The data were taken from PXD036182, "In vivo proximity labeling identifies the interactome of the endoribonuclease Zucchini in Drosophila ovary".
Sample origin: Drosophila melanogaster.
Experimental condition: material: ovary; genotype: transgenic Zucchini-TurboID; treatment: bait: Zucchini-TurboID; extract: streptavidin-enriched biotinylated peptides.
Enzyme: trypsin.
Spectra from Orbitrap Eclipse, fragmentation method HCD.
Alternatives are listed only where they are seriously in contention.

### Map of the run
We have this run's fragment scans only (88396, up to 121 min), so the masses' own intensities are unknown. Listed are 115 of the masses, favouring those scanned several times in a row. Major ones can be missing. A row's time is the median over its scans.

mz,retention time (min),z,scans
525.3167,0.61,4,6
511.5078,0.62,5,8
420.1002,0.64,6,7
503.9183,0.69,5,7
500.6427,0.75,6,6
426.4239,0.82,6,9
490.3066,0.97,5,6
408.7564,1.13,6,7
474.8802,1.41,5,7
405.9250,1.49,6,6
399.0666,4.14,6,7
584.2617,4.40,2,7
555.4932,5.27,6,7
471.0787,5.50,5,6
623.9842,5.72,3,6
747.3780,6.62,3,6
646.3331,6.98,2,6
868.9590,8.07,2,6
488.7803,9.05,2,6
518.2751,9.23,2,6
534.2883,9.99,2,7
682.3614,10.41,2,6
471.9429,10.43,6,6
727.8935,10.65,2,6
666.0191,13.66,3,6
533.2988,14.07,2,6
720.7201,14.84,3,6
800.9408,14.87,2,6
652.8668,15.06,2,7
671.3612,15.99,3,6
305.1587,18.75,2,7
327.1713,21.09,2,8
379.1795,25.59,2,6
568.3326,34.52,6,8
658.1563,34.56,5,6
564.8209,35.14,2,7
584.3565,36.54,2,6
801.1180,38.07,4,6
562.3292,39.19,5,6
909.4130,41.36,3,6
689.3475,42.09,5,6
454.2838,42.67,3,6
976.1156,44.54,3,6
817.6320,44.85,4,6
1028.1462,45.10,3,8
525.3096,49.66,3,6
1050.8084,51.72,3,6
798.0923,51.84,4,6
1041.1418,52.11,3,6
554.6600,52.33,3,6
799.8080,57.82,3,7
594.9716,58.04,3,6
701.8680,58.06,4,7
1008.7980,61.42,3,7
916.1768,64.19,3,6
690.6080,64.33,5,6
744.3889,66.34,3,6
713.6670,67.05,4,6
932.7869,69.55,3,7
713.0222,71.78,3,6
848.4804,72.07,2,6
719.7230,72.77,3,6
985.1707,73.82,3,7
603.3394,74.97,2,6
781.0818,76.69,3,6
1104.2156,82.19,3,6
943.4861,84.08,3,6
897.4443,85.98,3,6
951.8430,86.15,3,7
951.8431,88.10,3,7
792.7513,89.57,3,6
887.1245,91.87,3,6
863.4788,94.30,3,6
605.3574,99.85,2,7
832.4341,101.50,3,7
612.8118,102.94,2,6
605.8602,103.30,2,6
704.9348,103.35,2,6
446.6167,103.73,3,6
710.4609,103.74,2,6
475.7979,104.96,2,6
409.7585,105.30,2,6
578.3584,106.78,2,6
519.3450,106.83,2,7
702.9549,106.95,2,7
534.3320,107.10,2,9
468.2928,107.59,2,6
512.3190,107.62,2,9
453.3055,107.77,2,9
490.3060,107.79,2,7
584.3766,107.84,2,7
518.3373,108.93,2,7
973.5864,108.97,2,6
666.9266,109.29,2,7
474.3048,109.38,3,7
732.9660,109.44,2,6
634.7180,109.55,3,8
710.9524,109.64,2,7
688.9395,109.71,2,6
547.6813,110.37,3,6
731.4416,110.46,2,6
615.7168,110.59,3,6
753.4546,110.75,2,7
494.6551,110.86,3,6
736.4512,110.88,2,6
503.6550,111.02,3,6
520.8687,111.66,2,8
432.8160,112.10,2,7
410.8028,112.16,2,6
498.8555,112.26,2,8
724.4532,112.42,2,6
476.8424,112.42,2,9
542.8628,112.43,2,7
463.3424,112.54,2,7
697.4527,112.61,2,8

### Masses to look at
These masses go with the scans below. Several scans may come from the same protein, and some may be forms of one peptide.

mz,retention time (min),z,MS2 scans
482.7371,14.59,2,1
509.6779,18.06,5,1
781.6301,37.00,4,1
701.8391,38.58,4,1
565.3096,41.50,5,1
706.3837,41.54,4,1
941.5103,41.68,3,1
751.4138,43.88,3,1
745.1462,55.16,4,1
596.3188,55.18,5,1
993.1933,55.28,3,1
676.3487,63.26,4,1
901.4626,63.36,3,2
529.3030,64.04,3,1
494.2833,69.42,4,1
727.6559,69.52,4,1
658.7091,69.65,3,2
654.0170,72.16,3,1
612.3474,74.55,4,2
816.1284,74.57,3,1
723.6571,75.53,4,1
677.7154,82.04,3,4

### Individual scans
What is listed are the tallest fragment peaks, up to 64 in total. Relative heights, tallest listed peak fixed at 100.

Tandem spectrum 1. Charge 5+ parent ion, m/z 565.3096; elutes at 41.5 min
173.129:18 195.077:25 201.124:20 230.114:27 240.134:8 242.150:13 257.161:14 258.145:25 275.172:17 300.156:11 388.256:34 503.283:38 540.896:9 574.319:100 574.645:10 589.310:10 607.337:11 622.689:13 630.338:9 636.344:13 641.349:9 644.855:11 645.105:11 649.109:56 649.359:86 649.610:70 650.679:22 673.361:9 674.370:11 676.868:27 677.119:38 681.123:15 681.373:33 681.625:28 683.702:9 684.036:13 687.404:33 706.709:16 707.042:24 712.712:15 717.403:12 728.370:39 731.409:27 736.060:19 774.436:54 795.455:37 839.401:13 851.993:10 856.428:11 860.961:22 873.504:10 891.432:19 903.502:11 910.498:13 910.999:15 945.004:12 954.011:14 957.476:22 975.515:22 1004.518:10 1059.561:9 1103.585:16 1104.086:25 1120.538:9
First choice: TQGQRIASDYLKGRVFEVSLADLQK (99%)
From: Small ribosomal subunit protein eS1 (RpS3A, P55830)
Fragment assignments: y(2)+ +QK 275.172, y(3)+ +L 388.256, y(4)+ +D 503.283, y(5)+ +A 574.319, y(6)+ +L 687.404, y(7)+ +S 774.436, y(8)+ +V 873.504, y(13)++ 731.409, y(14)++ +K 795.455, y(15)++ +L 851.993, y(16)+++ +Y 622.689, b(2)+ +TQ 230.114, b(9)+ 957.476, b(10)+ +Y 1120.538, b(16)++ 910.999, b(17)++ +E 975.515, b(17)+++ 650.679, b(18)+++ +V 683.702, b(19)+++ +S 712.712, y(2)-H2O+ 257.161, y(2)-NH3+ 258.145, b(19)-H2O++ 1059.561, SL-CO internal 173.129, SL internal 201.124, LQ internal 242.150, LAD internal 300.156, b(18)+++ isotope 684.036

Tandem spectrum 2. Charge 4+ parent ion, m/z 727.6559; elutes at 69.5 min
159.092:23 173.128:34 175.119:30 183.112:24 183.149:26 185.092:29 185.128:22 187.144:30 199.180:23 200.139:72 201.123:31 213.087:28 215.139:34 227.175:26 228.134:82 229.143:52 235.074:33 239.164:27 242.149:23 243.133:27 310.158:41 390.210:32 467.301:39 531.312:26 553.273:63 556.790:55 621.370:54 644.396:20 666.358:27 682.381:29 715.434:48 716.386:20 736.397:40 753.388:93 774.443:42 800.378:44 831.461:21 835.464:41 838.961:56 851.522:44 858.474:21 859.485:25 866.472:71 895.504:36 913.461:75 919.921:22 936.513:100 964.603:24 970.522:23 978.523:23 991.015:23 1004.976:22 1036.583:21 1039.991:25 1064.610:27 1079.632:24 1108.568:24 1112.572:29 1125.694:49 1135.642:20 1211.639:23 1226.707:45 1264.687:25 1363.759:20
First choice: SM(+15.99)VKKWQTLIEAIVEAKTVDGYLLR (99%)
From: Small ribosomal subunit protein eS1 (RpS3A, P55830)
Fragment assignments: y(1)+ +R 175.119, y(5)+ 621.370, y(6)+ +D 736.397, y(7)+ +V 835.464, y(8)+ +T 936.513, y(9)+ +K 1064.610, y(10)+ +A 1135.642, y(11)+ +E 1264.687, y(12)+ +V 1363.759, y(12)++ 682.381, y(14)++ +AI 774.443, y(15)++ +E 838.961, y(16)++ +I 895.504, b(2)+ +SM(+15.99) 235.074, b(12)++ 716.386, immonium W 159.092

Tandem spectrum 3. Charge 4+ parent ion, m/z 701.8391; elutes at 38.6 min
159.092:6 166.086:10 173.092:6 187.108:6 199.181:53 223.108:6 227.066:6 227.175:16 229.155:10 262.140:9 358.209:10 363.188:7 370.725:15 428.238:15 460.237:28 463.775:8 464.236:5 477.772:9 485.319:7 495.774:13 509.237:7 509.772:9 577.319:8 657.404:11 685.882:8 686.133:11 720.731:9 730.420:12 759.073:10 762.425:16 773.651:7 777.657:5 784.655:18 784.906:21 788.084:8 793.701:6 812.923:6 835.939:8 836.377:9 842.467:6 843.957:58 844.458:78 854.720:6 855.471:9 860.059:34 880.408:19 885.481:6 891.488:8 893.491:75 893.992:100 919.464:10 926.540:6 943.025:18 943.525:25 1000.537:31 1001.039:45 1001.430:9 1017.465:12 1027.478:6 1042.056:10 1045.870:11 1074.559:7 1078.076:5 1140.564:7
First choice: LIAEDVQDRNVLC(+57.02)NFHGMDLTTDK (90%)
From: Small ribosomal subunit protein eS1 (RpS3A, P55830)
Fragment assignments: y(2)+ +DK 262.140, y(3)+ +T 363.188, y(4)+ +T 464.236, y(5)+ +L 577.319, y(8)+ +GMD 880.408, y(9)+ +H 1017.465, y(9)++ 509.237, y(21)+++ 836.377, y(22)+++ +A 860.059, b(2)+ +LI 227.175, y(3)-H2O++ 173.092, a(2)+ 199.181

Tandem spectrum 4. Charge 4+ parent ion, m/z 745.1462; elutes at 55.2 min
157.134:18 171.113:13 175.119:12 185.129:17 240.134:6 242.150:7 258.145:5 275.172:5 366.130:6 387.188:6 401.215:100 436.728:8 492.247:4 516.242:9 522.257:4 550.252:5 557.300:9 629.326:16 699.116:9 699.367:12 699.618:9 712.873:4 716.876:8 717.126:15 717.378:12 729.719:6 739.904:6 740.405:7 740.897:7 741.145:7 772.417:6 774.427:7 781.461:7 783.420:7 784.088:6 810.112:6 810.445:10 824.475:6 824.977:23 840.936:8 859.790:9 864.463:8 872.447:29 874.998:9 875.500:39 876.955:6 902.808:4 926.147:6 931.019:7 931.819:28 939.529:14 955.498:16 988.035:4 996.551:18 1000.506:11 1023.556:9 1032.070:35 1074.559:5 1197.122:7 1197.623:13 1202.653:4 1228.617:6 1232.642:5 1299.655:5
First choice: IASDYLKGRVFEVSLADLQKDIDPER (99%)
From: Small ribosomal subunit protein eS1 (RpS3A, P55830)
Fragment assignments: y(1)+ +R 175.119, y(3)+ +PE 401.215, y(4)+ +D 516.242, y(5)+ +I 629.326, y(7)+ +KD 872.447, y(7)++ 436.728, y(8)+ +Q 1000.506, y(9)++ +L 557.300, y(10)+ +D 1228.617, y(11)+ +A 1299.655, y(19)+++ 729.719, y(20)+++ +K 772.417, y(21)+++ +L 810.112, y(22)+++ +Y 864.463, y(23)+++ +D 902.808, y(24)+++ +S 931.819, y(24)++++ 699.116, y(25)+++ +A 955.498, y(25)++++ 716.876, b(2)+ +IA 185.129, b(4)+ +SD 387.188, b(5)+ +Y 550.252, b(13)++ 739.904, b(14)++ +S 783.420, b(23)+++ 859.790, y(8)-NH3++ 492.247, a(2)+ 157.134, a(5)+ 522.257, precursor-NH3++++ 740.897, LQ internal 242.150, SDY internal 366.130, y(24)++++ isotope 699.367, y(24)++++ 2nd isotope 699.618, y(25)++++ isotope 717.126, y(25)++++ 2nd isotope 717.378, b(13)++ isotope 740.405, precursor-NH3++++ isotope 741.145, y(21)+++ isotope 810.445

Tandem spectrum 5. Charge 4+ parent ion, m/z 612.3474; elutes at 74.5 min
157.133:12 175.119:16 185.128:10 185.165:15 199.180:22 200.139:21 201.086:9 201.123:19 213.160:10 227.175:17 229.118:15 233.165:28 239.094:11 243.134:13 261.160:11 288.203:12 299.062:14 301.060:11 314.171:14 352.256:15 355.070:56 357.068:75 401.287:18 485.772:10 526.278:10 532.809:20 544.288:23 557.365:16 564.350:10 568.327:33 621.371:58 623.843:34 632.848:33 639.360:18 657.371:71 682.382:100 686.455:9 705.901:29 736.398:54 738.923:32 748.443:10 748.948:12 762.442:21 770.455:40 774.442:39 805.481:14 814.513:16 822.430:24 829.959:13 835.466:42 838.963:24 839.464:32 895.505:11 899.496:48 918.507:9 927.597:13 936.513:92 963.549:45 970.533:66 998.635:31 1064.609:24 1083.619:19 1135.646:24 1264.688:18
Relative to scan 2, the neutral mass is about 461.23 Da lighter. Shared peaks include that scan's y(8)+, y(9)+, y(10)+, y(11)+, y(12)++, y(14)++, y(15)++ and y(16)++. Shifted by that mass, divided by the ion's charge: that scan's b(12)++ to 485.772 (b(8)++ here).
First choice: KWQTLIEAIVEAKTVDGYLLR (99%)
From: Small ribosomal subunit protein eS1 (RpS3A, P55830)
Fragment assignments: y(1)+ +R 175.119, y(2)+ +L 288.203, y(3)+ +L 401.287, y(4)+ +Y 564.350, y(5)+ +G 621.371, y(6)+ +D 736.398, y(7)+ +V 835.466, y(8)+ +T 936.513, y(9)+ +K 1064.609, y(9)++ 532.809, y(10)+ +A 1135.646, y(10)++ 568.327, y(11)+ +E 1264.688, y(11)++ 632.848, y(12)++ +V 682.382, y(13)++ +I 738.923, y(14)++ +A 774.442, y(15)++ +E 838.963, y(16)++ +I 895.505, b(4)+ 544.288, b(5)+ +L 657.371, b(6)+ +I 770.455, b(7)+ +E 899.496, b(8)+ +A 970.533, b(8)++ 485.772, b(9)+ +I 1083.619, y(8)-H2O+ 918.507, y(11)-H2O++ 623.843, y(15)-H2O++ 829.959, b(4)-H2O+ 526.278, b(5)-H2O+ 639.360, AI-CO internal 157.133, AI internal 185.128, IV-CO internal 185.165, LI-CO internal 199.180, AK internal 200.139, EA internal 201.086, TV internal 201.123, IV internal 213.160, LI internal 227.175, VE internal 229.118, IE internal 243.134, IEA internal 314.171, y(15)++ isotope 839.464

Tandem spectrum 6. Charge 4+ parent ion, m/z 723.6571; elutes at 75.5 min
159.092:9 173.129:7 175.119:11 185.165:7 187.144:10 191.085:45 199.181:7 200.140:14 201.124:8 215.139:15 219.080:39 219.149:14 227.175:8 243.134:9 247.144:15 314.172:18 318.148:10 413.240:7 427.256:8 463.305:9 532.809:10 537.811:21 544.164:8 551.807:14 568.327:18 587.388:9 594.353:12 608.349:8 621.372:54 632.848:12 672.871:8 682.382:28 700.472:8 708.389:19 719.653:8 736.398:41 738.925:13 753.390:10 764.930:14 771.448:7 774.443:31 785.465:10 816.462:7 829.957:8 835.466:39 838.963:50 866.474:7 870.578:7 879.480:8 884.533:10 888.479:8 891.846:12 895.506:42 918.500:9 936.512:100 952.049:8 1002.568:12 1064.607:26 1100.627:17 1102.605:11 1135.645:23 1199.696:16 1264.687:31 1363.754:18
Against scan 2, the neutral mass is about 16.00 Da lighter. The peaks in common include that scan's y(9)+, y(10)+, y(11)+, y(12)+, y(12)++, y(14)++, y(15)++ and y(16)++. Moved by the same mass, divided by the ion's charge: scan 2's b(2)+ to 219.080, b(12)++ to 708.389.
First choice: SMVKKWQTLIEAIVEAKTVDGYLLR (99%)
From: Small ribosomal subunit protein eS1 (RpS3A, P55830)
Fragment assignments: y(1)+ +R 175.119, y(5)+ 621.372, y(6)+ +D 736.398, y(7)+ +V 835.466, y(8)+ +T 936.512, y(9)+ +K 1064.607, y(9)++ 532.809, y(10)+ +A 1135.645, y(10)++ 568.327, y(11)+ +E 1264.687, y(11)++ 632.848, y(12)+ +V 1363.754, y(12)++ 682.382, y(13)++ +I 738.925, y(14)++ +A 774.443, y(15)++ +E 838.963, y(16)++ +I 895.506, y(17)++ +L 952.049, y(18)++ +T 1002.568, y(23)+++ 891.846, b(2)+ +SM 219.080, b(3)+ +V 318.148, b(7)+ 888.479, b(9)+ +TL 1102.605, b(9)++ 551.807, b(10)++ +I 608.349, b(11)++ +E 672.871, b(12)++ +A 708.389, b(13)++ +I 764.930, y(8)-H2O+ 918.500, y(15)-H2O++ 829.957, a(2)+ 191.085, TV-CO internal 173.129, TL-CO internal 187.144, LI-CO internal 199.181, AK internal 200.140, TV internal 201.124, TL internal 215.139, LI internal 227.175, IE internal 243.134, IEA internal 314.172, EAIV internal 413.240, LIEA internal 427.256, immonium W 159.092

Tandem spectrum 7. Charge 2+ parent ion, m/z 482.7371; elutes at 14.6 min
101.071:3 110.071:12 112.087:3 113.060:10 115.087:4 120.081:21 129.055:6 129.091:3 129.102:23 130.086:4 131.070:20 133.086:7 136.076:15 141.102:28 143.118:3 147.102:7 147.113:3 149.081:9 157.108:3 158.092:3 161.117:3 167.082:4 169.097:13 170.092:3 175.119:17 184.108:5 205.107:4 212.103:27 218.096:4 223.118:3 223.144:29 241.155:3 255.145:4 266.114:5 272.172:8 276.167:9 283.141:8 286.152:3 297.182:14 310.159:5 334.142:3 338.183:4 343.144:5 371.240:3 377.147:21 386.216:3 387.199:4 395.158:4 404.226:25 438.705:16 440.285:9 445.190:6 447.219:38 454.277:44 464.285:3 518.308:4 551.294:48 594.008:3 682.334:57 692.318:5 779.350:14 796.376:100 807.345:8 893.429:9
First choice: APNMFQTR (99%)
From: Small ribosomal subunit protein eS1 (RpS3A, P55830)
Fragment assignments: y(1)+ +R 175.119, y(2)+ +T 276.167, y(3)+ +Q 404.226, y(4)+ +F 551.294, y(5)+ +M 682.334, y(6)+ +N 796.376, y(7)+ +P 893.429, y(7)++ 447.219, b(2)+ +AP 169.097, b(3)+ +N 283.141, y(1)-H2O+ 157.108, y(1)-NH3+ 158.092, y(3)-H2O+ 386.216, y(3)-NH3+ 387.199, y(6)-NH3+ 779.350, y(7)-NH3++ 438.705, b(3)-NH3+ 266.114, a(2)+ 141.102, a(3)+ 255.145, PN-CO internal 184.108, PN internal 212.103, PNM internal 343.144, immonium Q 101.071, immonium R-NH3 112.087, immonium F 120.081

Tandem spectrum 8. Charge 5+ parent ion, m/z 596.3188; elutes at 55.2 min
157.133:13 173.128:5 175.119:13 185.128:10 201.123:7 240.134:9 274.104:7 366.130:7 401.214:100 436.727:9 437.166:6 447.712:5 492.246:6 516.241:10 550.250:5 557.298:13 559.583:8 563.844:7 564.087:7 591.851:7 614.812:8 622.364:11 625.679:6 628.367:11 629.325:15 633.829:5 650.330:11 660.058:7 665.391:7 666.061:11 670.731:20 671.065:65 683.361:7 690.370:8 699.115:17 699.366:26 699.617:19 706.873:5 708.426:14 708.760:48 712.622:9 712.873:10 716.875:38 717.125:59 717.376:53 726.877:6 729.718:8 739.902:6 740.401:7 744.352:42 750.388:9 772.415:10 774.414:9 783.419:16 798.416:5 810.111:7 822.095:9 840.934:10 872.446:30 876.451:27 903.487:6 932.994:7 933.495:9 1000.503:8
Same neutral mass as scan 4, in a different charge state and at about the same time. The peaks in common include scan 4's y(5)+, y(7)+, y(7)++, y(8)+, y(9)++, y(19)+++, y(20)+++ and y(21)+++.
First choice: IASDYLKGRVFEVSLADLQKDIDPER (99%)
From: Small ribosomal subunit protein eS1 (RpS3A, P55830)
Fragment assignments: y(1)+ +R 175.119, y(3)+ +PE 401.214, y(4)+ +D 516.241, y(5)+ +I 629.325, y(6)+ +D 744.352, y(7)+ +K 872.446, y(7)++ 436.727, y(8)+ +Q 1000.503, y(9)++ +L 557.298, y(10)++ +D 614.812, y(11)++ +A 650.330, y(12)++ +L 706.873, y(13)++ +S 750.388, y(19)+++ 729.718, y(20)+++ +K 772.415, y(21)+++ +L 810.111, b(2)+ +IA 185.128, b(5)+ +SDY 550.250, b(12)++ 690.370, b(13)++ +V 739.902, b(14)++ +S 783.419, b(17)++ +LAD 932.994, y(8)-NH3++ 492.246, a(2)+ 157.133, ASD internal 274.104, SDY internal 366.130, ASDY internal 437.166, b(13)++ isotope 740.401, b(17)++ isotope 933.495

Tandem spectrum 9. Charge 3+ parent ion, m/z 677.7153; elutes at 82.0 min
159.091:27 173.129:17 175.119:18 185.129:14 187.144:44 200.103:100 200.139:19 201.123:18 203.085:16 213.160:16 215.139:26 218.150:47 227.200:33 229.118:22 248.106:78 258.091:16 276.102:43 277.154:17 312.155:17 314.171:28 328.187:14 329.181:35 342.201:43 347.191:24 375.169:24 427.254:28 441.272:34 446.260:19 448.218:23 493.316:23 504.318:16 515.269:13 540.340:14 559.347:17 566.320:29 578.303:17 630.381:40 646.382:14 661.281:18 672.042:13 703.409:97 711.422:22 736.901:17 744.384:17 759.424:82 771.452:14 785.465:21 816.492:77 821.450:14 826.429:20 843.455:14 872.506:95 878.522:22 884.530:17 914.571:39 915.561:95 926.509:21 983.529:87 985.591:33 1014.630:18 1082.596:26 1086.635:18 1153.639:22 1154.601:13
First choice: (+57.02)-SMVKKWQTLIEAIVEAK (70%)
From: Small ribosomal subunit protein eS1 (RpS3A, P55830), if the peptide is right
Fragment assignments: y(2)+ +AK 218.150, y(3)+ +E 347.191, y(4)+ +V 446.260, y(5)+ +I 559.347, y(6)+ +A 630.381, y(7)+ +E 759.424, y(8)+ +I 872.506, y(9)+ +L 985.591, y(10)+ +T 1086.635, y(15)++ 878.522, b(2)+ +(+57.02)-SM 276.102, b(3)+ +V 375.169, b(12)++ 736.901, y(2)-H2O+ 200.139, y(2)-NH3+ 201.123, y(3)-H2O+ 329.181, b(2)-H2O+ 258.091, a(2)+ 248.106, precursor-NH3+++ 672.042, IEA internal 314.171, IVE internal 342.201, LIEA internal 427.254, immonium W 159.091

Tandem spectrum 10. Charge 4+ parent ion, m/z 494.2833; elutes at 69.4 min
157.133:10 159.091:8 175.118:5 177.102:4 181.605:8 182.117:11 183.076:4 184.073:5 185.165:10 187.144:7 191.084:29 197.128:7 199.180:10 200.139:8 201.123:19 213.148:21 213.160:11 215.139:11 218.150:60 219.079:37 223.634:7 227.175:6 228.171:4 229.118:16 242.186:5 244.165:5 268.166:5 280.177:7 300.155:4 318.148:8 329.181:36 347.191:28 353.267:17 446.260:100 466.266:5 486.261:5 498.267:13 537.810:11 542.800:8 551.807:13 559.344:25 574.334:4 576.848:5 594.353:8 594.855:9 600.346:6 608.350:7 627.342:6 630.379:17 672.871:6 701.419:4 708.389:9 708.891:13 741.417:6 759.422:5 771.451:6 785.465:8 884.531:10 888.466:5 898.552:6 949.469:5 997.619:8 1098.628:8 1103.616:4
Relative to scan 6, the neutral mass is about 917.50 Da lighter. Shared peaks include that scan's b(2)+, b(3)+, b(9)++, b(10)++, b(11)++ and b(12)++. Shifted by that mass, divided by the ion's charge: that scan's y(10)+ to 218.150 (y(2)+ here), y(11)+ to 347.191 (y(3)+ here), y(12)+ to 446.260 (y(4)+ here), y(12)++ to 223.634 (y(4)++ here), y(13)++ to 280.177 (y(5)++ here).
First choice: SMVKKWQTLIEAIVEAK (99%)
From: Small ribosomal subunit protein eS1 (RpS3A, P55830)
Fragment assignments: y(2)+ +AK 218.150, y(3)+ +E 347.191, y(4)+ +V 446.260, y(4)++ 223.634, y(5)+ +I 559.344, y(5)++ 280.177, y(6)+ +A 630.379, y(7)+ +E 759.422, b(2)+ +SM 219.079, b(3)+ +V 318.148, b(5)+ +KK 574.334, b(9)++ 551.807, b(10)++ +I 608.350, b(11)++ +E 672.871, b(12)++ +A 708.389, y(2)-H2O+ 200.139, y(2)-NH3+ 201.123, y(3)-H2O+ 329.181, y(7)-H2O+ 741.417, b(8)-H2O++ 486.261, b(9)-H2O++ 542.800, a(2)+ 191.084, IV-CO internal 185.165, TL-CO internal 187.144, TL-H2O internal 197.128, LI-CO internal 199.180, IV internal 213.160, TL internal 215.139, LI internal 227.175, VK internal 228.171, VE internal 229.118, VEA internal 300.155, immonium W 159.091, b(12)++ isotope 708.891

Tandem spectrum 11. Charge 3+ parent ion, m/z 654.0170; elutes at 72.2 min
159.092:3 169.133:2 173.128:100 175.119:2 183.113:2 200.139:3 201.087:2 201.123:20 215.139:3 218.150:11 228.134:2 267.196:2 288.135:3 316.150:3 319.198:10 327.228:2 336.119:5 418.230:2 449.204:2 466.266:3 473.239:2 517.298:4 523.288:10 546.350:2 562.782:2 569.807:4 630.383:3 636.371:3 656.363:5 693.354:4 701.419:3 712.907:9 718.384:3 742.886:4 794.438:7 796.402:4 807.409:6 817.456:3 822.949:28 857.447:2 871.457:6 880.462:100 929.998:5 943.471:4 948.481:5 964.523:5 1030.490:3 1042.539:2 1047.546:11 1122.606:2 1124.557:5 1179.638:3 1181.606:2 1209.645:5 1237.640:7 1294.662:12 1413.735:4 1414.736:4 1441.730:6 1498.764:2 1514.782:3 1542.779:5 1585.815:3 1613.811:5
First choice: TVDGYLLRVFC(+57.02)IGFTAK (99%)
From: Small ribosomal subunit protein eS1 (RpS3A, P55830)
Fragment assignments: y(2)+ +AK 218.150, y(3)+ +T 319.198, y(4)+ +F 466.266, y(5)+ +G 523.288, y(6)+ +I 636.371, y(7)+ +C(+57.02) 796.402, y(8)+ +F 943.471, y(9)+ +V 1042.539, y(11)++ +LR 656.363, y(12)++ +L 712.907, y(13)++ +Y 794.438, y(14)++ +G 822.949, y(15)++ +D 880.462, y(16)++ +V 929.998, b(2)+ +TV 201.123, b(3)+ +D 316.150, y(2)-H2O+ 200.139, y(10)-NH3+ 1181.606, y(15)-H2O++ 871.457, b(2)-H2O+ 183.113, a(2)+ 173.128, DGY internal 336.119, DGYL internal 449.204

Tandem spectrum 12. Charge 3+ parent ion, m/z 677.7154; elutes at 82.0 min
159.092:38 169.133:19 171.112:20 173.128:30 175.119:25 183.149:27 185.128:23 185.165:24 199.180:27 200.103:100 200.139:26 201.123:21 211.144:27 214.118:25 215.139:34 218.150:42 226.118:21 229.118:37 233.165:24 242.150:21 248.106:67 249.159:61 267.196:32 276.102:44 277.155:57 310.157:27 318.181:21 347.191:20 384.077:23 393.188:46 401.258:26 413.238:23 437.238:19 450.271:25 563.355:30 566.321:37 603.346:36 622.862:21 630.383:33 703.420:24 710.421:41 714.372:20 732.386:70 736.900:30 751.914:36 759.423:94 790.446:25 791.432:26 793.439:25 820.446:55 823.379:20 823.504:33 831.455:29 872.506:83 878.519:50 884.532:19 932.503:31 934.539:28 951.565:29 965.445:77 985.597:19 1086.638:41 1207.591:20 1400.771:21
Compared with scan 10, the neutral mass is about 57.02 Da heavier. The peaks in common include that scan's y(2)+, y(3)+, y(6)+ and y(7)+. Shifted by that mass, divided by the ion's charge: that scan's b(2)+ to 276.102, b(12)++ to 736.900.
First choice: (+57.02)-SMVKKWQTLIEAIVEAK (60%) or SM(+57.02)VKKWQTLIEAIVEAK (10%)
These differ only in where the modification sits.
From: Small ribosomal subunit protein eS1 (RpS3A, P55830), if the peptide is right
Fragment assignments under the best match: y(2)+ +AK 218.150, y(3)+ +E 347.191, y(6)+ +AIV 630.383, y(7)+ +E 759.423, y(8)+ +I 872.506, y(9)+ +L 985.597, y(10)+ +T 1086.638, y(12)+ +WQ 1400.771, y(15)++ +VKK 878.519, b(2)+ +(+57.02)-SM 276.102, b(12)++ 736.900, b(13)++ +I 793.439, y(2)-H2O+ 200.139, y(2)-NH3+ 201.123, a(2)+ 248.106, EAIV internal 413.238, immonium W 159.092

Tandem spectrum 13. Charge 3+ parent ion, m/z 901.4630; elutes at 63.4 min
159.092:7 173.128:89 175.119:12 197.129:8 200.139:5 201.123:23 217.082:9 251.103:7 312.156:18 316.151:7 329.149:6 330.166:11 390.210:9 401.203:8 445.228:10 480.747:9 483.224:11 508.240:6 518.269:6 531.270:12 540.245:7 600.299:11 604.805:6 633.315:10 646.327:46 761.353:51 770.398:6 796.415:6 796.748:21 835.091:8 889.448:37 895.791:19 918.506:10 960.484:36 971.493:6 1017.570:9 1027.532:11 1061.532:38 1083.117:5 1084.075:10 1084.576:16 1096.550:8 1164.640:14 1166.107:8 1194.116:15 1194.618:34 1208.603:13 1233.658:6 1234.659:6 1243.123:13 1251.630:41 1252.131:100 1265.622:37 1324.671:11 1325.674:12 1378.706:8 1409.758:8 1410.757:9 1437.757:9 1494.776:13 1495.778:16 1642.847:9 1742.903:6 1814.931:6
Compared with scan 11, this peptide measures about 742.34 Da heavier. Shared peaks include that scan's b(2)+ and b(3)+. Moved by the same mass: scan 11's y(2)+ to 960.484 (y(8)+ here), y(3)+ to 1061.532 (y(9)+ here), y(4)+ to 1208.603 (y(10)+ here), y(5)+ to 1265.622 (y(11)+ here), y(6)+ to 1378.706 (y(12)+ here).
First choice: TVDGYLLRVFC(+57.02)IGFTAKDQQSQR (99%)
From: Small ribosomal subunit protein eS1 (RpS3A, P55830)
Fragment assignments: y(1)+ +R 175.119, y(3)+ +SQ 390.210, y(4)+ +Q 518.269, y(5)+ +Q 646.327, y(6)+ +D 761.353, y(7)+ +K 889.448, y(7)++ 445.228, y(8)+ +A 960.484, y(8)++ 480.747, y(9)+ +T 1061.532, y(9)++ 531.270, y(10)+ +F 1208.603, y(10)++ 604.805, y(11)+ +G 1265.622, y(11)++ 633.315, y(12)+ +I 1378.706, y(17)++ 1027.532, y(18)++ +L 1084.075, y(20)++ +GY 1194.116, y(20)+++ 796.415, y(21)++ +D 1251.630, b(2)+ +TV 201.123, b(3)+ +D 316.151, b(8)+ 918.506, b(9)+ +V 1017.570, b(10)+ +F 1164.640, b(11)+ +C(+57.02) 1324.671, b(12)+ +I 1437.757, b(13)+ +G 1494.776, b(15)+ +FT 1742.903, y(21)-NH3++ 1243.123, a(2)+ 173.128, a(12)+ 1409.758, precursor-NH3+++ 895.791, AK internal 200.139, y(18)++ isotope 1084.576, y(20)++ isotope 1194.618, y(21)++ isotope 1252.131, b(11)+ isotope 1325.674, a(12)+ isotope 1410.757, b(13)+ isotope 1495.778

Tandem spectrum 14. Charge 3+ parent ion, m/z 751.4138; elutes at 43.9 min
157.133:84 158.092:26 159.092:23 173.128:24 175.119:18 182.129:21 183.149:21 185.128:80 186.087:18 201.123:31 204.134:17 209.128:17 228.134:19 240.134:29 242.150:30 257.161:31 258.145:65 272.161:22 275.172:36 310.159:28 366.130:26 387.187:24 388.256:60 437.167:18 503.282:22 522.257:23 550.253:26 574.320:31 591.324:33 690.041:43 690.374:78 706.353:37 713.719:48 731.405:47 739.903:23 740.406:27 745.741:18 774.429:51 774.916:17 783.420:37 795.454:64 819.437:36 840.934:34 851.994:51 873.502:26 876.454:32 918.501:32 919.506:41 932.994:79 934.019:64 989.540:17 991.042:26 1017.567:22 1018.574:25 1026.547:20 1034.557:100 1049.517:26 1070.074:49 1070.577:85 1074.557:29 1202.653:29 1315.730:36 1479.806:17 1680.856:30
Against scan 1, this peptide measures about 570.29 Da lighter. Shared peaks include that scan's y(3)+, y(4)+, y(5)+, y(7)+, y(8)+, y(13)++, y(14)++ and y(15)++. Moved by the same mass, divided by the ion's charge: that scan's b(9)+ to 387.187 (b(4)+ here), b(10)+ to 550.253 (b(5)+ here), b(17)++ to 690.374 (b(12)++ here).
First choice: IASDYLKGRVFEVSLADLQK (99%)
From: Small ribosomal subunit protein eS1 (RpS3A, P55830)
Fragment assignments: y(2)+ +QK 275.172, y(3)+ +L 388.256, y(4)+ +D 503.282, y(5)+ +A 574.320, y(7)+ +SL 774.429, y(8)+ +V 873.502, y(13)++ 731.405, y(14)++ +K 795.454, y(15)++ +L 851.994, y(17)++ +DY 991.042, y(18)++ +S 1034.557, y(18)+++ 690.041, y(19)++ +A 1070.074, y(19)+++ 713.719, b(2)+ +IA 185.128, b(3)+ +S 272.161, b(4)+ +D 387.187, b(5)+ +Y 550.253, b(12)++ 690.374, b(13)++ +V 739.903, b(14)++ +S 783.420, b(17)++ +LAD 932.994, b(18)++ +L 989.540, y(2)-H2O+ 257.161, y(2)-NH3+ 258.145, a(2)+ 157.133, a(5)+ 522.257, precursor-NH3+++ 745.741, SL-CO internal 173.128, SL internal 201.123, LQ internal 242.150, SDY internal 366.130, ASDY internal 437.167, b(13)++ isotope 740.406, y(19)++ isotope 1070.577

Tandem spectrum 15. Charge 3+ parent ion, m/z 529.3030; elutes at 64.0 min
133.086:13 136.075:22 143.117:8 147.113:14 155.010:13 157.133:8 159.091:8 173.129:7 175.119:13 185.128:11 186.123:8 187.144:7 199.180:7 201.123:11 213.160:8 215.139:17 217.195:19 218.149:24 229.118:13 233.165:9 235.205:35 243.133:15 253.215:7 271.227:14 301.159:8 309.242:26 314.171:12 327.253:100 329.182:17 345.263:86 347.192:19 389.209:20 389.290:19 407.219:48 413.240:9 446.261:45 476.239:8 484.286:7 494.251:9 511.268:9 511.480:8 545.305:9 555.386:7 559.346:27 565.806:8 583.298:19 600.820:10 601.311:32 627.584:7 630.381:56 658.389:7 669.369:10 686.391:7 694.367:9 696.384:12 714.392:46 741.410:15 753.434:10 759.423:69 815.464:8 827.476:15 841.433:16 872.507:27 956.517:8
Compared with scan 10, the neutral mass is about 388.22 Da lighter. Shared peaks include scan 10's y(2)+, y(3)+, y(4)+, y(5)+, y(6)+ and y(7)+. Moved by the same mass: that scan's b(5)+ to 186.123 (b(1)+ here).
First choice: (+57.02)-KWQTLIEAIVEAK (70%) or K(+57.02)WQTLIEAIVEAK (20%)
These differ only in where the modification sits.
From: Small ribosomal subunit protein eS1 (RpS3A, P55830)
Fragment assignments under the best match: y(1)+ +K 147.113, y(2)+ +A 218.149, y(3)+ +E 347.192, y(4)+ +V 446.261, y(5)+ +I 559.346, y(6)+ +A 630.381, y(7)+ +E 759.423, y(8)+ +I 872.507, b(1)+ +(+57.02)-K 186.123, b(4)+ +WQT 601.311, b(4)++ 301.159, b(5)+ +L 714.392, b(6)+ +I 827.476, b(7)+ +E 956.517, y(2)-NH3+ 201.123, y(3)-H2O+ 329.182, y(7)-H2O+ 741.410, b(4)-H2O+ 583.298, b(5)-H2O+ 696.384, AI-CO internal 157.133, AI internal 185.128, TL-CO internal 187.144, IV internal 213.160, TL internal 215.139, VE internal 229.118, IE internal 243.133, IEA internal 314.171, EAIV internal 413.240, immonium W 159.091

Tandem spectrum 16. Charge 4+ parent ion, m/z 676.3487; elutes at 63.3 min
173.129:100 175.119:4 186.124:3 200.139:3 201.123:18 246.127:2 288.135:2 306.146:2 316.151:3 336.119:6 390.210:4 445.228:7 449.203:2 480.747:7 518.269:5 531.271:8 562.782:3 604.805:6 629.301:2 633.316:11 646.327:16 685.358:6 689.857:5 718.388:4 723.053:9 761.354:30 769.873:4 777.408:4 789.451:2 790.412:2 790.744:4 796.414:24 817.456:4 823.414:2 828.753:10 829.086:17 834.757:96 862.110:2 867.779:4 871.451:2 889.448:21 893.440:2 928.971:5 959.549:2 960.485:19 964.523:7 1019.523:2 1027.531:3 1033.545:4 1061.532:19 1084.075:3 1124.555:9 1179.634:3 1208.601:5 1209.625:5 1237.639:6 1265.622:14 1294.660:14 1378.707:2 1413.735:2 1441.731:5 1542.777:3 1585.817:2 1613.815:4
Same neutral mass as scan 13, in a different charge state and at about the same time. Recurring here: scan 13's y(10)+, y(10)++, y(11)+, y(11)++, y(12)+, y(17)++, y(18)++ and y(20)+++.
First choice: TVDGYLLRVFC(+57.02)IGFTAKDQQSQR (99%)
From: Small ribosomal subunit protein eS1 (RpS3A, P55830)
Fragment assignments: y(1)+ +R 175.119, y(3)+ +SQ 390.210, y(4)+ +Q 518.269, y(5)+ +Q 646.327, y(6)+ +D 761.354, y(7)+ +K 889.448, y(7)++ 445.228, y(8)+ +A 960.485, y(8)++ 480.747, y(9)+ +T 1061.532, y(9)++ 531.271, y(10)+ +F 1208.601, y(10)++ 604.805, y(11)+ +G 1265.622, y(11)++ 633.316, y(12)+ +I 1378.707, y(12)++ 689.857, y(13)++ +C(+57.02) 769.873, y(17)++ 1027.531, y(17)+++ 685.358, y(18)++ +L 1084.075, y(18)+++ 723.053, y(19)+++ +Y 777.408, y(20)+++ +G 796.414, y(21)+++ +D 834.757, y(22)+++ +V 867.779, b(2)+ +TV 201.123, b(3)+ +D 316.151, y(5)-NH3+ 629.301, a(2)+ 173.129, AK internal 200.139, GFT-H2O internal 288.135, GFT internal 306.146, DGY internal 336.119, DGYL internal 449.203

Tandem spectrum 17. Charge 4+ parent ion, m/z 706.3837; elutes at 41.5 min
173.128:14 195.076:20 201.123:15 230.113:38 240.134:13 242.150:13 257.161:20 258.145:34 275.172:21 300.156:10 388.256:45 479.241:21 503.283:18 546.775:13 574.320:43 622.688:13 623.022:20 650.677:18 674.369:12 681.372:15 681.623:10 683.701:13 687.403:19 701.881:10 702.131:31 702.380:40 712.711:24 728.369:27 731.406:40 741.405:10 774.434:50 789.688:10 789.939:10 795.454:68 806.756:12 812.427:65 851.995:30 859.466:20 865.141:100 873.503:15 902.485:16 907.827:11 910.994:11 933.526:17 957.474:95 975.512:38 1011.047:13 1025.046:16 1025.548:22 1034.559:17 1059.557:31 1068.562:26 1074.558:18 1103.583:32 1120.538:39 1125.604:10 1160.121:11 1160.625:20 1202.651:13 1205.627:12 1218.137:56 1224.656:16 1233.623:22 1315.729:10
The same neutral mass as scan 1, in a different charge state and at about the same time. The peaks in common include scan 1's y(5)+, y(6)+, y(7)+, y(8)+, y(13)++, y(14)++, y(15)++ and y(16)+++.
First choice: TQGQRIASDYLKGRVFEVSLADLQK (99%)
From: Small ribosomal subunit protein eS1 (RpS3A, P55830)
Fragment assignments: y(2)+ +QK 275.172, y(3)+ +L 388.256, y(4)+ +D 503.283, y(5)+ +A 574.320, y(6)+ +L 687.403, y(7)+ +S 774.434, y(8)+ +V 873.503, y(13)++ 731.406, y(14)++ +K 795.454, y(15)++ +L 851.995, y(16)++ +Y 933.526, y(16)+++ 622.688, y(18)++ +SD 1034.559, y(23)+++ 865.141, y(24)+++ +Q 907.827, b(2)+ +TQ 230.113, b(9)+ 957.474, b(9)++ 479.241, b(10)+ +Y 1120.538, b(11)+ +L 1233.623, b(16)++ 910.994, b(17)++ +E 975.512, b(17)+++ 650.677, b(18)++ +V 1025.046, b(18)+++ 683.701, b(19)++ +S 1068.562, b(19)+++ 712.711, b(21)++ +LA 1160.625, b(22)++ +D 1218.137, b(22)+++ 812.427, y(2)-H2O+ 257.161, y(2)-NH3+ 258.145, y(18)-H2O++ 1025.548, b(16)-NH3++ 902.485, b(19)-H2O++ 1059.557, a(11)+ 1205.627, precursor-H2O++++ 701.881, precursor-NH3++++ 702.131, SL-CO internal 173.128, SL internal 201.123, LQ internal 242.150, LAD internal 300.156, y(16)+++ isotope 623.022, precursor-NH3++++ isotope 702.380

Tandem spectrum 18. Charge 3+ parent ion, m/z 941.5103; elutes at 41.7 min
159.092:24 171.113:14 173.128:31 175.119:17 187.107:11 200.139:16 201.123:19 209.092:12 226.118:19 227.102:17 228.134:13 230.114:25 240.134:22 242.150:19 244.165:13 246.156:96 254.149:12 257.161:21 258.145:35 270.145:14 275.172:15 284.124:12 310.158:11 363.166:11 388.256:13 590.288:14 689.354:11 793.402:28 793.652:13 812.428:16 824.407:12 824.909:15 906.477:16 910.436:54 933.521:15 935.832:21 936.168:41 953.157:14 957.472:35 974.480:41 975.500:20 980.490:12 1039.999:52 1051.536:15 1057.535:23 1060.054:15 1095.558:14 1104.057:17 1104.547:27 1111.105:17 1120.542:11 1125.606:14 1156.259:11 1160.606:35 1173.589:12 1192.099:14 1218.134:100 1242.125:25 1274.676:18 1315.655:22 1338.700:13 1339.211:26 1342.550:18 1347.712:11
The same neutral mass as scan 1, in a different charge state and at about the same time. The peaks in common include scan 1's b(2)+, b(9)+, b(10)+, b(17)++, y(2)+ and y(3)+.
First choice: TQGQRIASDYLKGRVFEVSLADLQK (90%)
From: Small ribosomal subunit protein eS1 (RpS3A, P55830)
Fragment assignments: y(2)+ +QK 275.172, y(3)+ +L 388.256, y(16)++ 933.521, b(2)+ +TQ 230.114, b(9)+ 957.472, b(10)+ +Y 1120.542, b(17)++ 975.500, b(21)++ 1160.606, b(22)++ +D 1218.134, b(23)++ +L 1274.676, b(24)++ +Q 1338.700, y(2)-H2O+ 257.161, y(2)-NH3+ 258.145, b(19)-NH3++ 1060.054, precursor-NH3+++ 935.832, precursor-NH3+++ isotope 936.168, b(24)++ isotope 1339.211

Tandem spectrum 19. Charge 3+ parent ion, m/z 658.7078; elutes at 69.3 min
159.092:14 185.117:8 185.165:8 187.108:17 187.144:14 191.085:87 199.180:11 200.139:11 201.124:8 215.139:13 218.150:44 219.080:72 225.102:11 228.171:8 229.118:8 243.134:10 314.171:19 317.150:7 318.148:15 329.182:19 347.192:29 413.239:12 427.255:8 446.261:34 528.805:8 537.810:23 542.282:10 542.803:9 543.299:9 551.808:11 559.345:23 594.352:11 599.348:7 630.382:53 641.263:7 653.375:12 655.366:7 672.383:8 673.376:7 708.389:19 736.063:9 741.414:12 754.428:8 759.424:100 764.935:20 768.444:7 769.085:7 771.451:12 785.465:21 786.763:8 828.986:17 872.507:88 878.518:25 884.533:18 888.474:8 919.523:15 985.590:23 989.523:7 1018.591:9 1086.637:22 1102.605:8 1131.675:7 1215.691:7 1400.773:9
The same neutral mass as scan 10, at another charge and at about the same time. The peaks in common include that scan's b(9)++, b(12)++, y(2)+, y(3)+, y(4)+, y(5)+, y(6)+ and y(7)+.
First choice: SMVKKWQTLIEAIVEAK (99%)
From: Small ribosomal subunit protein eS1 (RpS3A, P55830)
Fragment assignments: y(2)+ +AK 218.150, y(3)+ +E 347.192, y(4)+ +V 446.261, y(5)+ +I 559.345, y(6)+ +A 630.382, y(7)+ +E 759.424, y(8)+ +I 872.507, y(9)+ +L 985.590, y(10)+ +T 1086.637, y(12)+ +WQ 1400.773, y(14)++ +KK 828.986, y(15)++ +V 878.518, b(2)+ +SM 219.080, b(3)+ +V 318.148, b(7)+ 888.474, b(8)+ +T 989.523, b(9)+ +L 1102.605, b(9)++ 551.808, b(10)+ +I 1215.691, b(12)++ +EA 708.389, b(13)++ +I 764.935, y(2)-H2O+ 200.139, y(2)-NH3+ 201.124, y(3)-H2O+ 329.182, y(7)-H2O+ 741.414, b(9)-H2O++ 542.803, b(9)-NH3++ 543.299, b(10)-H2O++ 599.348, a(2)+ 191.085, TL-CO internal 187.144, TL internal 215.139, VK internal 228.171, VE internal 229.118, IE internal 243.134, IEA internal 314.171, EAIV internal 413.239, LIEA internal 427.255, immonium W 159.092

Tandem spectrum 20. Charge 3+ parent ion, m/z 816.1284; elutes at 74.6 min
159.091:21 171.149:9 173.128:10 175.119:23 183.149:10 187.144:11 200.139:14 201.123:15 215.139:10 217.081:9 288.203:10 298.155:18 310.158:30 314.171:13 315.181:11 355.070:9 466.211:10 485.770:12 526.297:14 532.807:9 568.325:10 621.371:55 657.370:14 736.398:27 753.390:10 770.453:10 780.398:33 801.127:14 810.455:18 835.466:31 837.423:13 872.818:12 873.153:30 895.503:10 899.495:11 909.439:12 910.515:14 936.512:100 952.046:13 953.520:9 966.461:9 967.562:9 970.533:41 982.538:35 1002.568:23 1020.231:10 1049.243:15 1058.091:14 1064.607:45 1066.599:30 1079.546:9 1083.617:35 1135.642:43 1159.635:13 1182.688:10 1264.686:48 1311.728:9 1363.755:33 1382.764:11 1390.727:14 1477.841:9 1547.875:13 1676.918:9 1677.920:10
The same neutral mass as scan 5, at another charge and at about the same time. Recurring here: scan 5's y(7)+, y(8)+, y(9)+, y(9)++, y(10)+, y(10)++, y(11)+ and y(16)++.
First choice: KWQTLIEAIVEAKTVDGYLLR (99%)
From: Small ribosomal subunit protein eS1 (RpS3A, P55830)
Fragment assignments: y(1)+ +R 175.119, y(2)+ +L 288.203, y(5)+ +GYL 621.371, y(6)+ +D 736.398, y(7)+ +V 835.466, y(8)+ +T 936.512, y(9)+ +K 1064.607, y(9)++ 532.807, y(10)+ +A 1135.642, y(10)++ 568.325, y(11)+ +E 1264.686, y(12)+ +V 1363.755, y(14)+ +AI 1547.875, y(15)+ +E 1676.918, y(16)++ +I 895.503, y(17)++ +L 952.046, y(18)++ +T 1002.568, y(19)++ +Q 1066.599, y(20)++ +W 1159.635, b(2)+ +KW 315.181, b(5)+ +QTL 657.370, b(6)+ +I 770.453, b(7)+ +E 899.495, b(8)+ +A 970.533, b(8)++ 485.770, b(9)+ +I 1083.617, b(10)+ +V 1182.688, b(11)+ +E 1311.728, b(12)+ +A 1382.764, y(19)-NH3++ 1058.091, b(2)-NH3+ 298.155, precursor-NH3+++ 810.455, TV-CO internal 173.128, TL-CO internal 187.144, AK internal 200.139, TV internal 201.123, TL internal 215.139, IEA internal 314.171, immonium W 159.091, y(15)+ isotope 1677.920

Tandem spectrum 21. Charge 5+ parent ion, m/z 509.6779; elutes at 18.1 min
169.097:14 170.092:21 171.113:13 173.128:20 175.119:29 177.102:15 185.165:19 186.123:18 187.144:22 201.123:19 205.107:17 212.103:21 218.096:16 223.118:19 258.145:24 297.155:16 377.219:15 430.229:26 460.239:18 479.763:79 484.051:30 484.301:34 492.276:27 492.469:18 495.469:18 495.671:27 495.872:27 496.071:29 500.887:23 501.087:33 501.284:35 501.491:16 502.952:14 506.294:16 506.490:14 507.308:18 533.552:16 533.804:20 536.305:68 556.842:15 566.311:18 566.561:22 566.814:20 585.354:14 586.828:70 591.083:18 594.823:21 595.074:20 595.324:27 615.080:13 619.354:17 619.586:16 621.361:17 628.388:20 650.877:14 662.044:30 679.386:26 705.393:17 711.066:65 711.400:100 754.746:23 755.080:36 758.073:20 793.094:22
First choice: APNMFQTRQIGKTLVNRTQGQR (99%)
From: Small ribosomal subunit protein eS1 (RpS3A, P55830)
Fragment assignments: y(1)+ +R 175.119, y(7)++ 430.229, y(8)++ +V 479.763, y(9)++ +L 536.305, y(10)++ +T 586.828, y(11)++ +K 650.877, y(12)++ +G 679.386, y(16)+++ 619.354, y(17)+++ +Q 662.044, y(18)+++ +F 711.066, y(19)+++ +M 754.746, y(21)^5 +PN 495.469, b(2)+ +AP 169.097, y(21)^5 isotope 495.671, y(21)^5 2nd isotope 495.872, y(21)^5 3rd isotope 496.071, y(18)+++ isotope 711.400, y(19)+++ isotope 755.080

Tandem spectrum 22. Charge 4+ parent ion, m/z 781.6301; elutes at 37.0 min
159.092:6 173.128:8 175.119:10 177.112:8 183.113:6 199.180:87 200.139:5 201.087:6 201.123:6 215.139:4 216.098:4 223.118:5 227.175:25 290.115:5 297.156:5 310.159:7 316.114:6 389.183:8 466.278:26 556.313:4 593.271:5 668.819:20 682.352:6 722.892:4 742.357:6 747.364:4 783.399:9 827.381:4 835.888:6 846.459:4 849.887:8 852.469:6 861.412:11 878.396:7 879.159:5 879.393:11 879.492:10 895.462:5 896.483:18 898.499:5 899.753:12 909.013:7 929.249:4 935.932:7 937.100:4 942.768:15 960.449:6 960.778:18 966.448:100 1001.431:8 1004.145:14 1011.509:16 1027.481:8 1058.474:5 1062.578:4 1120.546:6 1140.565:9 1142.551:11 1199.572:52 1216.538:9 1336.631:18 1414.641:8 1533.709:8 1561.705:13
Against scan 3, this peptide measures about 319.16 Da heavier. The peaks in common include that scan's b(2)+. Shifted by that mass: scan 3's y(3)+ to 682.352 (y(5)+ here), y(4)+ to 783.399 (y(6)+ here), y(5)+ to 896.483 (y(7)+ here), y(8)+ to 1199.572 (y(10)+ here), y(9)+ to 1336.631 (y(11)+ here).
First choice: LIAEDVQDRNVLC(+57.02)NFHGMDLTTDKYR (99%)
From: Small ribosomal subunit protein eS1 (RpS3A, P55830)
Fragment assignments: y(1)+ +R 175.119, y(3)+ +KY 466.278, y(5)+ +TD 682.352, y(6)+ +T 783.399, y(7)+ +L 896.483, y(8)+ +D 1011.509, y(9)+ +M 1142.551, y(10)+ +G 1199.572, y(11)+ +H 1336.631, y(11)++ 668.819, y(12)++ +F 742.357, y(14)++ +C(+57.02)N 879.393, y(15)++ +L 935.932, y(18)++ +RNV 1120.546, y(18)+++ 747.364, y(21)+++ +VQD 861.412, y(22)+++ +D 899.753, y(23)+++ +E 942.768, y(24)+++ +A 966.448, y(25)+++ +I 1004.145, b(2)+ +LI 227.175, a(2)+ 199.180, AE internal 201.087, LT internal 215.139, AED internal 316.114

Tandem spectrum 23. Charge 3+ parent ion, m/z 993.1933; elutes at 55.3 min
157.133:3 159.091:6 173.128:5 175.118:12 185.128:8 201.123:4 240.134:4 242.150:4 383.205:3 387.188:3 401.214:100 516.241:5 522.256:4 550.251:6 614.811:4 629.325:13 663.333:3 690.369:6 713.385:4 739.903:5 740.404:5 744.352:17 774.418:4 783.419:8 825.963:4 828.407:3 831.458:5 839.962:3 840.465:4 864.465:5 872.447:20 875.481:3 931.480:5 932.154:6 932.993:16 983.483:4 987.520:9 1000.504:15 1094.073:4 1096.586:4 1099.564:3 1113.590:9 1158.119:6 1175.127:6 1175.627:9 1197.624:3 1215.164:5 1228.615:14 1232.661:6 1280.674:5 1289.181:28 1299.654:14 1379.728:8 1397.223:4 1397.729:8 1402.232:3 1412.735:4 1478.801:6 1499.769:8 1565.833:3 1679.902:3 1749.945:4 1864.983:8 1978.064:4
The same neutral mass as scan 8, in a different charge state and at about the same time. The peaks in common include that scan's y(1)+, y(3)+, y(4)+, y(5)+, y(6)+, y(7)+, y(8)+ and y(10)++.
First choice: IASDYLKGRVFEVSLADLQKDIDPER (99%)
From: Small ribosomal subunit protein eS1 (RpS3A, P55830)
Fragment assignments: y(1)+ +R 175.118, y(3)+ +PE 401.214, y(4)+ +D 516.241, y(5)+ +I 629.325, y(6)+ +D 744.352, y(7)+ +K 872.447, y(8)+ +Q 1000.504, y(9)+ +L 1113.590, y(10)+ +D 1228.615, y(10)++ 614.811, y(11)+ +A 1299.654, y(12)+ +L 1412.735, y(13)+ +S 1499.769, y(17)++ 987.520, y(19)++ +GR 1094.073, y(20)++ +K 1158.119, y(24)++ 1397.223, b(2)+ +IA 185.128, b(4)+ +SD 387.188, b(5)+ +Y 550.251, b(6)+ +L 663.333, b(12)+ 1379.728, b(12)++ 690.369, b(13)+ +V 1478.801, b(13)++ 739.903, b(14)+ +S 1565.833, b(14)++ 783.419, b(15)++ +L 839.962, b(16)+ +A 1749.945, b(16)++ 875.481, b(17)+ +D 1864.983, b(17)++ 932.993, b(18)+ +L 1978.064, b(21)++ +QKD 1175.127, b(23)++ +ID 1289.181, b(25)++ +PE 1402.232, y(3)-H2O+ 383.205, y(8)-NH3+ 983.483, b(23)-NH3++ 1280.674, a(2)+ 157.133, a(5)+ 522.256, SL-CO internal 173.128, SL internal 201.123, LQ internal 242.150, b(13)++ isotope 740.404, b(15)++ isotope 840.465, b(21)++ isotope 1175.627, y(24)++ isotope 1397.729

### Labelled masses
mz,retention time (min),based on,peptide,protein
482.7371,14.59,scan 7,APNMFQTR,RpS3A
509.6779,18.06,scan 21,APNMFQTRQIGKTLVNRTQGQR,RpS3A
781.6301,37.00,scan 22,LIAEDVQDRNVLC(+57.02)NFHGMDLTTDKYR,RpS3A
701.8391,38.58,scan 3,LIAEDVQDRNVLC(+57.02)NFHGMDLTTDK,RpS3A
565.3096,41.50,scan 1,TQGQRIASDYLKGRVFEVSLADLQK,RpS3A
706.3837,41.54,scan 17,TQGQRIASDYLKGRVFEVSLADLQK,RpS3A
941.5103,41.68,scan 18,TQGQRIASDYLKGRVFEVSLADLQK,RpS3A
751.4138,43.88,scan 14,IASDYLKGRVFEVSLADLQK,RpS3A
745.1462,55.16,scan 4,IASDYLKGRVFEVSLADLQKDIDPER,RpS3A
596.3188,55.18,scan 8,IASDYLKGRVFEVSLADLQKDIDPER,RpS3A
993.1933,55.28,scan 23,IASDYLKGRVFEVSLADLQKDIDPER,RpS3A
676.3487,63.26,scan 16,TVDGYLLRVFC(+57.02)IGFTAKDQQSQR,RpS3A
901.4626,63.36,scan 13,TVDGYLLRVFC(+57.02)IGFTAKDQQSQR,RpS3A
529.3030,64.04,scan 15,(+57.02)-KWQTLIEAIVEAK (site uncertain),RpS3A
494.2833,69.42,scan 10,SMVKKWQTLIEAIVEAK,RpS3A
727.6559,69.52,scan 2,SM(+15.99)VKKWQTLIEAIVEAKTVDGYLLR,RpS3A
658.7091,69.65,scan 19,SMVKKWQTLIEAIVEAK,RpS3A
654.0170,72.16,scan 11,TVDGYLLRVFC(+57.02)IGFTAK,RpS3A
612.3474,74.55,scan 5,KWQTLIEAIVEAKTVDGYLLR,RpS3A
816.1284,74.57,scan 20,KWQTLIEAIVEAKTVDGYLLR,RpS3A
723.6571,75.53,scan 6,SMVKKWQTLIEAIVEAKTVDGYLLR,RpS3A
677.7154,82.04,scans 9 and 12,(+57.02)-SMVKKWQTLIEAIVEAK (uncertain),"RpS3A, if the peptide is right"

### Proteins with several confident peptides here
- Scans 1, 2, 3, 4, 5, 6, 7, 8, 10, 11, 13, 14, 15, 16, 17, 18, 19, 20, 21, 22 and 23: 13 peptides of Small ribosomal subunit protein eS1 (RpS3A, P55830). These scans cover residues 35-82 and 89-154 of its 268 residues. Scans 9 and 12 may belong here too.